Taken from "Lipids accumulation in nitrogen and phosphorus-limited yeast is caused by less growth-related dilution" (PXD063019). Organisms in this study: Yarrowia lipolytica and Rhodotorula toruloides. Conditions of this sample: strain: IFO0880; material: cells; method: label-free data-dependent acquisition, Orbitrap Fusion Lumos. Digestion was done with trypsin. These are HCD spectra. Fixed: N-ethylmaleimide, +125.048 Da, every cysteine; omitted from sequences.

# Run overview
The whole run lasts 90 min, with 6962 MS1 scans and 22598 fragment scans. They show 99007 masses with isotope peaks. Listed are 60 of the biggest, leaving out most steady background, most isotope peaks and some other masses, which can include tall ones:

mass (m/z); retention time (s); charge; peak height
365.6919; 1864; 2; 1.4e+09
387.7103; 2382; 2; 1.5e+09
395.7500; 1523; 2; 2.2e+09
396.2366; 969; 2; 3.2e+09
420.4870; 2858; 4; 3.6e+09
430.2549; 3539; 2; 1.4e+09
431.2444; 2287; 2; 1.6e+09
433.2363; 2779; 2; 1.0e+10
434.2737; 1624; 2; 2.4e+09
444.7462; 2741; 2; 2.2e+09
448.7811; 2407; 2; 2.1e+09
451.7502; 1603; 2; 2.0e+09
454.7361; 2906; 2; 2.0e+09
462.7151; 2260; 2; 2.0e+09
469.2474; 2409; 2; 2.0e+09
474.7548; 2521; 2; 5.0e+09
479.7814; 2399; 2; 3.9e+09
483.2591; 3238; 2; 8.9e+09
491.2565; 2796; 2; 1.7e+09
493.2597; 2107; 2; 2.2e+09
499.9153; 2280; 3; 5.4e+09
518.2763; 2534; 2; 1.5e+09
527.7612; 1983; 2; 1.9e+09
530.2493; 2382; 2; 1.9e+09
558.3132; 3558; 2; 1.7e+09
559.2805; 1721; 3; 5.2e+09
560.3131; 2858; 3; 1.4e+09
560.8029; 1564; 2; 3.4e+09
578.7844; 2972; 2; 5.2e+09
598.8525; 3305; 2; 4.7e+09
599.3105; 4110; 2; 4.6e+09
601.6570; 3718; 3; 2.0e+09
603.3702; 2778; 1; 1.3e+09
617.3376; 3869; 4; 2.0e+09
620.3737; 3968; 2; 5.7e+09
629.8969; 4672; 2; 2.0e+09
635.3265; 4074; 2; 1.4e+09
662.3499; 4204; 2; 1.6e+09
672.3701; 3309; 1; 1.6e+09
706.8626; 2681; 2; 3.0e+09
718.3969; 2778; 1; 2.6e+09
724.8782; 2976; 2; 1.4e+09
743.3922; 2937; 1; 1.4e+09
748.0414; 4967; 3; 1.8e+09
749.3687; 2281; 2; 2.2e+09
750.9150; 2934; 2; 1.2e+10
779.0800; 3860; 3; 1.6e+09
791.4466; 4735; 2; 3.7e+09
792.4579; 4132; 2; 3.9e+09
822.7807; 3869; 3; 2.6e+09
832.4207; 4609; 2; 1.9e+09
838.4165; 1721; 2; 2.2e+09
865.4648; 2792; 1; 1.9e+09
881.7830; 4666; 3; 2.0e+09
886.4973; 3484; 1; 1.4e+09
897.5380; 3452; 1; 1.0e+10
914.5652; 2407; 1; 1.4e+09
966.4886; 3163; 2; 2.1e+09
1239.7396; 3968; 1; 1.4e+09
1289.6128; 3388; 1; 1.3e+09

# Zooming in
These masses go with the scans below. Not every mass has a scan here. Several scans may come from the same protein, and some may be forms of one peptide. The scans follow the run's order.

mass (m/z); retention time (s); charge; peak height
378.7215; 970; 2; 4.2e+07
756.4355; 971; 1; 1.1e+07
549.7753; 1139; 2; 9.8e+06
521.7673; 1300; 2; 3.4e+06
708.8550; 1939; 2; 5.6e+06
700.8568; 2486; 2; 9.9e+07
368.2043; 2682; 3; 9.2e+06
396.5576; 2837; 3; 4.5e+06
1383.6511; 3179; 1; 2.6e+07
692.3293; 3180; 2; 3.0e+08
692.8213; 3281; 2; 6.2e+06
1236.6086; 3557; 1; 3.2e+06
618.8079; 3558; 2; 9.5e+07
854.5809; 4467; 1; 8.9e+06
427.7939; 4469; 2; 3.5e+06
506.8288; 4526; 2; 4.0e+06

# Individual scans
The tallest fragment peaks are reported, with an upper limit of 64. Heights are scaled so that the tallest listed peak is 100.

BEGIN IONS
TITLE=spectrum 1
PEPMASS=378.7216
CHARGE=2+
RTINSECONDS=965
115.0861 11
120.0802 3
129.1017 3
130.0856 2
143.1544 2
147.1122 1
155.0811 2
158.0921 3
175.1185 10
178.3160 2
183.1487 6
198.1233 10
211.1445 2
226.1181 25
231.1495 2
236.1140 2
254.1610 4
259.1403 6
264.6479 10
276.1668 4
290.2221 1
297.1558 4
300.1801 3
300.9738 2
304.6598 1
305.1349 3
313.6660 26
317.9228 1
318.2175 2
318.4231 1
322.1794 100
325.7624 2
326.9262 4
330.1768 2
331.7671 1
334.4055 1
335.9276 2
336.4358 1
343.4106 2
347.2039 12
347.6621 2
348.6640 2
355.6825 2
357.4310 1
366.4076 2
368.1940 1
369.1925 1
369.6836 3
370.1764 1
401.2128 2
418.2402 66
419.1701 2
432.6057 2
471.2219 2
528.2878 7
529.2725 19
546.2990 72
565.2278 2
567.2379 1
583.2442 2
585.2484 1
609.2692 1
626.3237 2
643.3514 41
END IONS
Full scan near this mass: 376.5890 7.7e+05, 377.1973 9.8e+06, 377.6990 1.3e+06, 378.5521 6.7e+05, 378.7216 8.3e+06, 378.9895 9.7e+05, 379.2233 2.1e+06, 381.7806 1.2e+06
Fragment assignments:
y1: 175.1185
y2: 276.1668
y3: 347.2039
y4: 418.2402
y5: 546.2990
y6: 643.3514
y6 2+: 322.1794
b2: 211.1445
y1-NH3: 158.0921
y2-NH3: 259.1403
y3-NH3: 330.1768
y4-NH3: 401.2128
y5-H2O: 528.2878
y5-NH3: 529.2725
y5-H2O 2+: 264.6479
y6-NH3: 626.3237
y6-NH3 2+: 313.6660
a2: 183.1487
internal-PQ-CO: 198.1233
internal-PQ: 226.1181
internal-PQA: 297.1558
internal-PQAA: 368.1940
Candidates:
  IPQAATR, firm
Protein: BY PROTMAP: gi|472582085|gb|EMS19787.1| splicing factor, arginine/serine-rich 4 [Rhodosporidium toruloides NP11] gi|647394323|emb|CDR35552.1| RHTO0S01e01860g1_1 [Rhodosporidium toruloides] (FGENESH: predicted gene_10.269, A0A0K3CQT7)

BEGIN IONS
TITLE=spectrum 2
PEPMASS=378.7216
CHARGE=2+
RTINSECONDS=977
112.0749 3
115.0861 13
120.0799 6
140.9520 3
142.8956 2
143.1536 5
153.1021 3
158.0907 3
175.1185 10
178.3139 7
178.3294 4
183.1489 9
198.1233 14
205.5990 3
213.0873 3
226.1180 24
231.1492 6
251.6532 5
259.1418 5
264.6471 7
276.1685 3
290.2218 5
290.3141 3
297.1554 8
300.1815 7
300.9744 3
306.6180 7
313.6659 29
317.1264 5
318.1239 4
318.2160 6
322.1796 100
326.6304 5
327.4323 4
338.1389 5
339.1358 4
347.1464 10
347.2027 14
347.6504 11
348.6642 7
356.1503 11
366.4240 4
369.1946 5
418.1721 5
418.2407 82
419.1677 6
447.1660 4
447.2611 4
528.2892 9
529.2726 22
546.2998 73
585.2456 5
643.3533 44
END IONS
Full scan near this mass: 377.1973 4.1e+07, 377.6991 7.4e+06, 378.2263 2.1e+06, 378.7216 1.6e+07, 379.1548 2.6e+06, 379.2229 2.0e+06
Same precursor as scan 1 and at about the same time. Recurring here: scan 1's y1, y2, y3, y4, y5, y6 and y6 2+.
Fragment assignments:
y1: 175.1185
y2: 276.1685
y3: 347.2027
y4: 418.2407
y5: 546.2998
y6: 643.3533
y6 2+: 322.1796
y1-NH3: 158.0907
y2-NH3: 259.1418
y5-H2O: 528.2892
y5-NH3: 529.2726
y5-H2O 2+: 264.6471
y6-NH3 2+: 313.6659
a2: 183.1489
internal-PQ-CO: 198.1233
internal-PQ: 226.1180
internal-PQA: 297.1554
Candidates:
  IPQAATR, firm
Protein: BY PROTMAP: gi|472582085|gb|EMS19787.1| splicing factor, arginine/serine-rich 4 [Rhodosporidium toruloides NP11] gi|647394323|emb|CDR35552.1| RHTO0S01e01860g1_1 [Rhodosporidium toruloides] (FGENESH: predicted gene_10.269, A0A0K3CQT7)

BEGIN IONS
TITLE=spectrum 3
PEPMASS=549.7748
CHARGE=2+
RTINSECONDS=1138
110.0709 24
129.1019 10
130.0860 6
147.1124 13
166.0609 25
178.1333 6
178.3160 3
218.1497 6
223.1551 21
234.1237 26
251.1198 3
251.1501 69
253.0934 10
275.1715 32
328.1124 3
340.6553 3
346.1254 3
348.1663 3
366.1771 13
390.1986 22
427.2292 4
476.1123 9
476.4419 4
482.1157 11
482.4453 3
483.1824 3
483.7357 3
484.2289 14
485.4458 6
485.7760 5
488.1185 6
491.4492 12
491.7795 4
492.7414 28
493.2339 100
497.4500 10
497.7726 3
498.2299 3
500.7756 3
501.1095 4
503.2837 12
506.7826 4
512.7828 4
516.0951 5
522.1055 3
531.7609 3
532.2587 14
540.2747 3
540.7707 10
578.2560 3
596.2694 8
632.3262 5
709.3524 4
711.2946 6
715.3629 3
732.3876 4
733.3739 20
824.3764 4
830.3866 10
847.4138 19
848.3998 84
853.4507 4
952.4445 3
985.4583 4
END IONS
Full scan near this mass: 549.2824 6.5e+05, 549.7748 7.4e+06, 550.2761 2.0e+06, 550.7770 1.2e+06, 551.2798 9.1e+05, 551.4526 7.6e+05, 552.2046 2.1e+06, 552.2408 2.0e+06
Fragment assignments:
y1: 147.1124
y2: 218.1497
y3: 275.1715
y4: 390.1986
y5: 503.2837
y6: 632.3262
y7: 733.3739
y8: 848.3998
y9: 985.4583
y9 2+: 493.2339
b2: 251.1501
b3: 366.1771
b5: 596.2694
b6: 709.3524
b7: 824.3764
b9: 952.4445
y1-H2O: 129.1019
y1-NH3: 130.0860
y7-H2O: 715.3629
y8-H2O: 830.3866
y9-H2O 2+: 484.2289
b3-H2O: 348.1663
b5-H2O: 578.2560
a2: 223.1551
precursor-H2O 2+: 540.7707
internal-HD: 253.0934
internal-DTE-H2O: 328.1124
internal-DTE: 346.1254
internal-HDTE: 483.1824
immonium H: 110.0709
Candidates:
  LHDTELN(+0.98)GAK, firm
Protein: BY PROTMAP: gi|472582085|gb|EMS19787.1| splicing factor, arginine/serine-rich 4 [Rhodosporidium toruloides NP11] gi|647394323|emb|CDR35552.1| RHTO0S01e01860g1_1 [Rhodosporidium toruloides] (FGENESH: predicted gene_10.269, A0A0K3CQT7)

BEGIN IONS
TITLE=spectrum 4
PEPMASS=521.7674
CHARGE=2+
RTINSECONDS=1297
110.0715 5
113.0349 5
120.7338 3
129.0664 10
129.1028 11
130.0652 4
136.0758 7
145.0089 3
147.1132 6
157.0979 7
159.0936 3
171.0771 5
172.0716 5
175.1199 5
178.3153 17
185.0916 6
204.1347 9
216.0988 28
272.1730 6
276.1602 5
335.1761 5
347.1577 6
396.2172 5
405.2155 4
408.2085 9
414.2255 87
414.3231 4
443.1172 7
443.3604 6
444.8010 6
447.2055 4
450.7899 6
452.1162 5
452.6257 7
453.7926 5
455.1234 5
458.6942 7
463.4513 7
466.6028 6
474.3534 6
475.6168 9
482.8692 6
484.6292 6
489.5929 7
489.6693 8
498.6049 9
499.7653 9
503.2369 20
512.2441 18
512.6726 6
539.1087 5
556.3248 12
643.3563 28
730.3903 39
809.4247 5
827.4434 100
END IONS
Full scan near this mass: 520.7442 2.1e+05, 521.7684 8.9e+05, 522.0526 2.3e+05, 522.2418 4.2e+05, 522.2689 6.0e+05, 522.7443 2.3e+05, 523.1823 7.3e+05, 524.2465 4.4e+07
Fragment assignments:
y1: 175.1199
y2: 272.1730
y5: 556.3248
y6: 643.3563
y7: 730.3903
y8: 827.4434
y8 2+: 414.2255
b2: 216.0988
y8-H2O: 809.4247
y8-H2O 2+: 405.2155
internal-PS-CO: 157.0979
internal-GN: 172.0716
internal-PS: 185.0916
Candidates:
  TNPSSGNLPR, good
Protein: Vacuole protein (AAT19DRAFT_11054, A0A2S9ZX23)

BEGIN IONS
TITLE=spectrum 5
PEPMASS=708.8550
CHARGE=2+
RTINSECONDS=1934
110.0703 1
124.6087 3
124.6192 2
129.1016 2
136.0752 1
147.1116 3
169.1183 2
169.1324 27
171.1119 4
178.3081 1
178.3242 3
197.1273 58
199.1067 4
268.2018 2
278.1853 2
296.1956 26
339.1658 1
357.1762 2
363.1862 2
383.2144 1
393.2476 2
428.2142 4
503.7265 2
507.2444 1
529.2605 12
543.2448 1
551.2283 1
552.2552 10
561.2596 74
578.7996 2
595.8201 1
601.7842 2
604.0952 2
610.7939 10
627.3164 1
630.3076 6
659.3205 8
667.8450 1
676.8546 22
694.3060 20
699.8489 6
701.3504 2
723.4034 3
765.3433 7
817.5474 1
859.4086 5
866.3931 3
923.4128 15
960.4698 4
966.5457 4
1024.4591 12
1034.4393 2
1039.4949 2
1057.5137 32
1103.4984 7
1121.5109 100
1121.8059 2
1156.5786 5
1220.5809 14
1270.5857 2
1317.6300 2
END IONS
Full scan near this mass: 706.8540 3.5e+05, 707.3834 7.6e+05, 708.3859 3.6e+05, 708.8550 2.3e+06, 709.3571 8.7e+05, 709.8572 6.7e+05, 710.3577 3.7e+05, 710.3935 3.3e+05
Fragment assignments:
y1: 147.1116
y3: 363.1862
y6: 694.3060
y7: 765.3433
y8: 866.3931
y9: 923.4128
y10: 1024.4591
y11: 1121.5109
y11 2+: 561.2596
y12: 1220.5809
y12 2+: 610.7939
y13: 1317.6300
y13 2+: 659.3205
b2: 197.1273
b3: 296.1956
b4: 393.2476
b8: 723.4034
b13: 1270.5857
y1-H2O: 129.1016
y6-CH4SO: 630.3076
y9-CH4SO: 859.4086
y10-H2O 2+: 503.7265
y11-CH4SO: 1057.5137
y11-H2O: 1103.4984
y11-CH4SO 2+: 529.2605
y11-H2O 2+: 552.2552
y12-CH4SO: 1156.5786
y12-H2O 2+: 601.7842
y13-CH4SO 2+: 627.3164
b3-H2O: 278.1853
a2: 169.1324
a3: 268.2018
precursor-CH4SO 2+: 676.8546
precursor-H2O 2+: 699.8489
internal-PT-CO: 171.1119
internal-PT: 199.1067
internal-PTGT: 357.1762
internal-PTGTA: 428.2142
Candidates:
  VPVPTGTAPSM(+15.99)SEK, firm
Protein: a variant or close relative of glutamate-5-semialdehyde dehydrogenase (Rt10032_c06g3001, A0A511KHQ6)

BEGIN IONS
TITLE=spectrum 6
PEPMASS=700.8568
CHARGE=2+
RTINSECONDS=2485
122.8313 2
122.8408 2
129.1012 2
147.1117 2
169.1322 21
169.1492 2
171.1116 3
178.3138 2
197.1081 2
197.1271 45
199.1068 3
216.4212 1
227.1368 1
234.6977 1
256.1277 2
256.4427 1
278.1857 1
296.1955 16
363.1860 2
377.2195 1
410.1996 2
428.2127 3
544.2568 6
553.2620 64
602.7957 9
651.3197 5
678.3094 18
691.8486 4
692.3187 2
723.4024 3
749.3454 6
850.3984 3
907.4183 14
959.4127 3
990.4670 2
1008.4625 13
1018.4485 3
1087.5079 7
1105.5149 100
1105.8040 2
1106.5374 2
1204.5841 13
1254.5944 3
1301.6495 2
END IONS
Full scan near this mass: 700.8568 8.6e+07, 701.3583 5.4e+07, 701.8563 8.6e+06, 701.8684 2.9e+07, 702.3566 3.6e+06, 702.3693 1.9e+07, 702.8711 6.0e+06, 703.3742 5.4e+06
Compared with scan 5, the neutral mass is about 16.00 Da lighter. Shared peaks include scan 5's b2, b3, b8, y1 and y3. Moved by the same mass: scan 5's b13 to 1254.5944, y6 to 678.3094, y7 to 749.3454, y8 to 850.3984, y9 to 907.4183.
Fragment assignments:
y1: 147.1117
y3: 363.1860
y6: 678.3094
y7: 749.3454
y8: 850.3984
y9: 907.4183
y10: 1008.4625
y11: 1105.5149
y11 2+: 553.2620
y12: 1204.5841
y12 2+: 602.7957
y13: 1301.6495
y13 2+: 651.3197
b2: 197.1271
b3: 296.1955
b8: 723.4024
b13: 1254.5944
y1-H2O: 129.1012
y11-H2O: 1087.5079
y11-H2O 2+: 544.2568
b3-H2O: 278.1857
a2: 169.1322
precursor-H2O 2+: 691.8486
internal-PT-CO: 171.1116
internal-PT: 199.1068
internal-PTG: 256.1277
internal-PTGTA: 428.2127
Candidates:
  VPVPTGTAPSMSEK, firm
Protein: a variant or close relative of glutamate-5-semialdehyde dehydrogenase (Rt10032_c06g3001, A0A511KHQ6)

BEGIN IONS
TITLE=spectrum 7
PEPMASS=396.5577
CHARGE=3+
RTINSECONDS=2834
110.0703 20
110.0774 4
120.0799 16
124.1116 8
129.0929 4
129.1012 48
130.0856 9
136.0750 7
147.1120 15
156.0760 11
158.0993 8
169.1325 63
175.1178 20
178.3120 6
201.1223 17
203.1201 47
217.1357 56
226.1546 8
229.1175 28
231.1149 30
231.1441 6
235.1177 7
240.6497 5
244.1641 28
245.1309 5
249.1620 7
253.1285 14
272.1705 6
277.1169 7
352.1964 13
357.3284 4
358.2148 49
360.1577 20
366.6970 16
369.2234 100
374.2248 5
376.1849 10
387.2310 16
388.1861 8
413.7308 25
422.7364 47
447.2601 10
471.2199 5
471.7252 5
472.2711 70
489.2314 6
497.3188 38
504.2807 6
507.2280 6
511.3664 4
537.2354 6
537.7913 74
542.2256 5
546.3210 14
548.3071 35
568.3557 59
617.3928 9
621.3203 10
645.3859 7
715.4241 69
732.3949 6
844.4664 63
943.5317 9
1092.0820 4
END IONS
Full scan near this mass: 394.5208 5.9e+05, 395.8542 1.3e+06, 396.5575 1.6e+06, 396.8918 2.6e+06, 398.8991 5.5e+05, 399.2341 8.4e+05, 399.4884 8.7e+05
Fragment assignments:
y1: 175.1178
y2: 272.1705
y3: 369.2234
y4: 497.3188
y4 2+: 249.1620
y5: 568.3557
y6: 715.4241
y6 2+: 358.2148
y7: 844.4664
y7 2+: 422.7364
y8: 943.5317
y8 2+: 472.2711
y9 2+: 537.7913
b2: 245.1309
y3-NH3: 352.1964
y4-NH3 2+: 240.6497
y7-H2O 2+: 413.7308
a2: 217.1357
internal-VE-CO: 201.1223
internal-MV-CO: 203.1201
internal-KP: 226.1546
internal-VE: 229.1175
internal-MV: 231.1149
internal-EF: 277.1169
internal-MVE: 360.1577
internal-VEF: 376.1849
internal-MVEF: 507.2280
immonium F: 120.0799
Candidates:
  IMVEFAKPPR, firm
Protein: BY PROTMAP: gi|472582085|gb|EMS19787.1| splicing factor, arginine/serine-rich 4 [Rhodosporidium toruloides NP11] gi|647394323|emb|CDR35552.1| RHTO0S01e01860g1_1 [Rhodosporidium toruloides] (FGENESH: predicted gene_10.269, A0A0K3CQT7)

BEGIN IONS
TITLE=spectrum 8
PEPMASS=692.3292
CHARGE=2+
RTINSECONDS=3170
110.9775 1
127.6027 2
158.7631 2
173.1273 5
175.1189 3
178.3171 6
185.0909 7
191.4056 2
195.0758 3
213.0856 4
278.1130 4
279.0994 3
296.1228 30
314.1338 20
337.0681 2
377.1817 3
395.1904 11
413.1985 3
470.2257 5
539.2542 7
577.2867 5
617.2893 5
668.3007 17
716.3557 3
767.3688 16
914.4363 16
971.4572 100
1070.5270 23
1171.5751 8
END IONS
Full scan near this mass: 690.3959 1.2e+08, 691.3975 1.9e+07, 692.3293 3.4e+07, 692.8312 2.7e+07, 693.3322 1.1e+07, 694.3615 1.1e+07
Fragment assignments:
y1: 175.1189
y4: 539.2542
y5: 668.3007
y6: 767.3688
y7: 914.4363
y8: 971.4572
y9: 1070.5270
y10: 1171.5751
b2: 213.0856
b3: 314.1338
b4: 413.1985
b5: 470.2257
b6: 617.2893
b7: 716.3557
y10-H2O 2+: 577.2867
b2-H2O: 195.0758
b3-H2O: 296.1228
b4-H2O: 395.1904
a2: 185.0909
internal-YN: 278.1130
Candidates:
  DPTVGFVEYNSR, firm
Protein: BY PROTMAP: gi|472582085|gb|EMS19787.1| splicing factor, arginine/serine-rich 4 [Rhodosporidium toruloides NP11] gi|647394323|emb|CDR35552.1| RHTO0S01e01860g1_1 [Rhodosporidium toruloides] (FGENESH: predicted gene_10.269, A0A0K3CQT7)

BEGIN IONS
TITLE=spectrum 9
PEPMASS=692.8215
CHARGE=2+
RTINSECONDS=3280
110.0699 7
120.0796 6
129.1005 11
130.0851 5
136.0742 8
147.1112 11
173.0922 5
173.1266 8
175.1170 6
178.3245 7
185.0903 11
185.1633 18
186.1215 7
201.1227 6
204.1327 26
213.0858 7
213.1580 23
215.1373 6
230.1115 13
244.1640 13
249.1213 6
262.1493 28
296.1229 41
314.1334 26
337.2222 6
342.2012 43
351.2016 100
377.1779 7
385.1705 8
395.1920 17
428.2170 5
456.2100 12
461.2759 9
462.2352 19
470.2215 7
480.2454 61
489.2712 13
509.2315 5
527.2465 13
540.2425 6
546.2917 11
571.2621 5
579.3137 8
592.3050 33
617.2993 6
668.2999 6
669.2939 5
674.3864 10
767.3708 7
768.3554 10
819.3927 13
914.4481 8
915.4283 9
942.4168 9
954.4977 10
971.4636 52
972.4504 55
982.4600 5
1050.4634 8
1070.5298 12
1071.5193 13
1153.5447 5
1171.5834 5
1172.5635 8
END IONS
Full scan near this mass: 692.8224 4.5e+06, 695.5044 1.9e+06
Relative to scan 8, the neutral mass is about 0.98 Da heavier. Recurring here: scan 8's b2, b3, b5, b6 and y1. Shifted by that mass: that scan's y4 to 540.2425, y5 to 669.2939, y6 to 768.3554, y7 to 915.4283, y8 to 972.4504.
Fragment assignments:
y1: 175.1170
y2: 262.1493
y3: 377.1779
y4: 540.2425
y5: 669.2939
y6: 768.3554
y7: 915.4283
y8: 972.4504
y9: 1071.5193
y10: 1172.5635
b2: 213.0858
b3: 314.1334
b5: 470.2215
b6: 617.2993
y9-H2O 2+: 527.2465
b3-H2O: 296.1229
b4-H2O: 395.1920
a2: 185.0903
immonium F: 120.0796
immonium Y: 136.0742
Candidates:
  DPTVGFVEYN(+0.98)SR, firm
Protein: BY PROTMAP: gi|472582085|gb|EMS19787.1| splicing factor, arginine/serine-rich 4 [Rhodosporidium toruloides NP11] gi|647394323|emb|CDR35552.1| RHTO0S01e01860g1_1 [Rhodosporidium toruloides] (FGENESH: predicted gene_10.269, A0A0K3CQT7)

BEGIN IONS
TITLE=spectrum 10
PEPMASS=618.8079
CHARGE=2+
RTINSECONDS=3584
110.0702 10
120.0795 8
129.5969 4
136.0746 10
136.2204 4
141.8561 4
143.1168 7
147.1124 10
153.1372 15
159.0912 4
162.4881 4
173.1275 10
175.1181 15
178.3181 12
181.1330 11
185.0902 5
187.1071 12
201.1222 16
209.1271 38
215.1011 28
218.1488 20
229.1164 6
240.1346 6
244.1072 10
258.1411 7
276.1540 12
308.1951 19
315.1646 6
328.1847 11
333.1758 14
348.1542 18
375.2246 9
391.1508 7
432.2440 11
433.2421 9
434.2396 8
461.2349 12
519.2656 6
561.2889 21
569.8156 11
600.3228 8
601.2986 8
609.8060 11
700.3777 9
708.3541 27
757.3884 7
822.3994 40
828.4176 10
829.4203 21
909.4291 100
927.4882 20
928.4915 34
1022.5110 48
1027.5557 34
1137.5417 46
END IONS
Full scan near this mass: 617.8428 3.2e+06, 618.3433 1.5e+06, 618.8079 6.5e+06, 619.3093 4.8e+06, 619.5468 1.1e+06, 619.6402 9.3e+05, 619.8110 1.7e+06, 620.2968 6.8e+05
Fragment assignments:
y1: 147.1124
y2: 218.1488
y3: 333.1758
y4: 432.2440
y5: 561.2889
y6: 708.3541
y7: 822.3994
y8: 909.4291
y9: 1022.5110
y10: 1137.5417
b2: 215.1011
b3: 328.1847
y2-NH3: 201.1222
y3-H2O: 315.1646
a2: 187.1071
precursor-H2O 2+: 609.8060
internal-DL: 229.1164
immonium F: 120.0795
Candidates:
  VDLSNFEVDAK, firm
Protein: RHTO0S22e02014g1_1 (RHTO0S_22e02014g, A0A061BGF8)

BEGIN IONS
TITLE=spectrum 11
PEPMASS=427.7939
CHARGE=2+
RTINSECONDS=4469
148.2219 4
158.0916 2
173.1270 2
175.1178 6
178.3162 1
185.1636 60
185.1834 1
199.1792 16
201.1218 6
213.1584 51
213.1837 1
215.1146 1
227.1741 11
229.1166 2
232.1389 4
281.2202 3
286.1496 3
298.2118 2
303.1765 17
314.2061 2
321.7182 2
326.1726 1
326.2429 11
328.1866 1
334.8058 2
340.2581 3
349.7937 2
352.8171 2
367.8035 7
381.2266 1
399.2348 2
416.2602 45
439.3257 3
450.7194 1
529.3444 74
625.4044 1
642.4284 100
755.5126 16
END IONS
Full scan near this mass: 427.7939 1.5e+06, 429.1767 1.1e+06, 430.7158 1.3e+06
Fragment assignments:
y1: 175.1178
y2: 232.1389
y3: 303.1765
y4: 416.2602
y5: 529.3444
y6: 642.4284
y6 2+: 321.7182
y7: 755.5126
b2: 213.1584
b3: 326.2429
b4: 439.3257
y1-NH3: 158.0916
y2-NH3: 215.1146
y3-NH3: 286.1496
y4-NH3: 399.2348
y6-NH3: 625.4044
a2: 185.1636
internal-LI-CO: 199.1792
internal-LI: 227.1741
internal-LLA: 298.2118
internal-LIL: 340.2581
Candidates:
  VLILLAGR, firm
Protein: RHTO0S22e02014g1_1 (RHTO0S_22e02014g, A0A061BGF8)

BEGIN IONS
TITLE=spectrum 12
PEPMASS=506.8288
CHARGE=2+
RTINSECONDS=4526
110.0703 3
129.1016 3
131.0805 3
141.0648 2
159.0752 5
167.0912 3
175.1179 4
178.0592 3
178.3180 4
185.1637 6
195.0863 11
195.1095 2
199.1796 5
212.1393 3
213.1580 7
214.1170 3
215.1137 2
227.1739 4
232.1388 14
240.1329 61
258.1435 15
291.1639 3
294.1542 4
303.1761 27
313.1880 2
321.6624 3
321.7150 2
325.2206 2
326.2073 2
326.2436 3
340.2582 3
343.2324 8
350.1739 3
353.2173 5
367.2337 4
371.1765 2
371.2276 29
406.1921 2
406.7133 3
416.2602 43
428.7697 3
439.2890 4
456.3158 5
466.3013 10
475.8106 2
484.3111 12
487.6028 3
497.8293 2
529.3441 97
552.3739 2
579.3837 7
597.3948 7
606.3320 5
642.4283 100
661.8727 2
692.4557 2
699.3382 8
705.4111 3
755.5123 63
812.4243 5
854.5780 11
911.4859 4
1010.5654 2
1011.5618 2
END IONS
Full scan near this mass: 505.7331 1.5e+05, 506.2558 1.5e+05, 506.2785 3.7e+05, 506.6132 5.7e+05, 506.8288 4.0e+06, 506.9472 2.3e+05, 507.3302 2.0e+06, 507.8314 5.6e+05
Compared with scan 11, this peptide measures about 158.07 Da heavier. Recurring here: that scan's y1, y2, y3, y4, y5, y6, y6 2+ and y7. Moved by the same mass: that scan's b2 to 371.2276 (b4 here), b3 to 484.3111 (b5 here), b4 to 597.3948 (b6 here).
Fragment assignments:
y1: 175.1179
y2: 232.1388
y3: 303.1761
y4: 416.2602
y5: 529.3441
y6: 642.4283
y6 2+: 321.7150
y7: 755.5123
y8: 854.5780
b2: 159.0752
b3: 258.1435
b4: 371.2276
b5: 484.3111
b6: 597.3948
y2-NH3: 215.1137
b2-H2O: 141.0648
b3-H2O: 240.1329
b4-H2O: 353.2173
b5-H2O: 466.3013
b6-H2O: 579.3837
a2: 131.0805
a4: 343.2324
a5: 456.3158
internal-VL-CO: 185.1637
internal-LI-CO: 199.1796
internal-VL: 213.1580
internal-LI: 227.1739
internal-VLI: 326.2436
internal-LIL: 340.2582
Candidates:
  GTVLILLAGR, firm
Protein: RHTO0S22e02014g1_1 (RHTO0S_22e02014g, A0A061BGF8)

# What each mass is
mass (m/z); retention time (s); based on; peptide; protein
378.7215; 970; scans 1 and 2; IPQAATR; BY PROTMAP: gi|472582085|gb|EMS19787.1| splicing factor, arginine/serine-rich 4 [Rhodosporidium toruloides NP11] gi|647394323|emb|CDR35552.1| RHTO0S01e01860g1_1 [Rhodosporidium toruloides] (A0A0K3CQT7)
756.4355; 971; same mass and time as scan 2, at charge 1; IPQAATR; BY PROTMAP: gi|472582085|gb|EMS19787.1| splicing factor, arginine/serine-rich 4 [Rhodosporidium toruloides NP11] gi|647394323|emb|CDR35552.1| RHTO0S01e01860g1_1 [Rhodosporidium toruloides] (A0A0K3CQT7)
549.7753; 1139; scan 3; LHDTELN(+0.98)GAK; BY PROTMAP: gi|472582085|gb|EMS19787.1| splicing factor, arginine/serine-rich 4 [Rhodosporidium toruloides NP11] gi|647394323|emb|CDR35552.1| RHTO0S01e01860g1_1 [Rhodosporidium toruloides] (A0A0K3CQT7)
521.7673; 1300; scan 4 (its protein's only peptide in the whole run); TNPSSGNLPR; Vacuole protein (A0A2S9ZX23) (rests on one peptide)
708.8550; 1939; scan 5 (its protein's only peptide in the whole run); VPVPTGTAPSM(+15.99)SEK; a variant or close relative of glutamate-5-semialdehyde dehydrogenase (A0A511KHQ6) (rests on one peptide)
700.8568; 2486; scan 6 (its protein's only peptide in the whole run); VPVPTGTAPSMSEK; a variant or close relative of glutamate-5-semialdehyde dehydrogenase (A0A511KHQ6) (rests on one peptide)
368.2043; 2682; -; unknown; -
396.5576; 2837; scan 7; IMVEFAKPPR; BY PROTMAP: gi|472582085|gb|EMS19787.1| splicing factor, arginine/serine-rich 4 [Rhodosporidium toruloides NP11] gi|647394323|emb|CDR35552.1| RHTO0S01e01860g1_1 [Rhodosporidium toruloides] (A0A0K3CQT7)
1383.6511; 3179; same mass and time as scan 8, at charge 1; DPTVGFVEYNSR; BY PROTMAP: gi|472582085|gb|EMS19787.1| splicing factor, arginine/serine-rich 4 [Rhodosporidium toruloides NP11] gi|647394323|emb|CDR35552.1| RHTO0S01e01860g1_1 [Rhodosporidium toruloides] (A0A0K3CQT7)
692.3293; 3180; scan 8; DPTVGFVEYNSR; BY PROTMAP: gi|472582085|gb|EMS19787.1| splicing factor, arginine/serine-rich 4 [Rhodosporidium toruloides NP11] gi|647394323|emb|CDR35552.1| RHTO0S01e01860g1_1 [Rhodosporidium toruloides] (A0A0K3CQT7)
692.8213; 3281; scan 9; DPTVGFVEYN(+0.98)SR; BY PROTMAP: gi|472582085|gb|EMS19787.1| splicing factor, arginine/serine-rich 4 [Rhodosporidium toruloides NP11] gi|647394323|emb|CDR35552.1| RHTO0S01e01860g1_1 [Rhodosporidium toruloides] (A0A0K3CQT7)
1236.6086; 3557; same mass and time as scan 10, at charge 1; VDLSNFEVDAK; RHTO0S22e02014g1_1 (A0A061BGF8)
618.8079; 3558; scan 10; VDLSNFEVDAK; RHTO0S22e02014g1_1 (A0A061BGF8)
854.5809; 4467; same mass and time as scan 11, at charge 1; VLILLAGR; RHTO0S22e02014g1_1 (A0A061BGF8)
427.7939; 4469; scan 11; VLILLAGR; RHTO0S22e02014g1_1 (A0A061BGF8)
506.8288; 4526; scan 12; GTVLILLAGR; RHTO0S22e02014g1_1 (A0A061BGF8)

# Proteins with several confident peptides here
- Scans 1, 2, 3, 7, 8 and 9: 4 peptides of BY PROTMAP: gi|472582085|gb|EMS19787.1| splicing factor, arginine/serine-rich 4 [Rhodosporidium toruloides NP11] gi|647394323|emb|CDR35552.1| RHTO0S01e01860g1_1 [Rhodosporidium toruloides] (FGENESH: predicted gene_10.269, A0A0K3CQT7). These scans cover residues 12-18, 68-77, 157-168 and 178-187 of its 283 residues.
- Scans 10, 11 and 12: 3 peptides of RHTO0S22e02014g1_1 (RHTO0S_22e02014g, A0A061BGF8). These scans cover residues 75-84 and 129-139 of its 216 residues.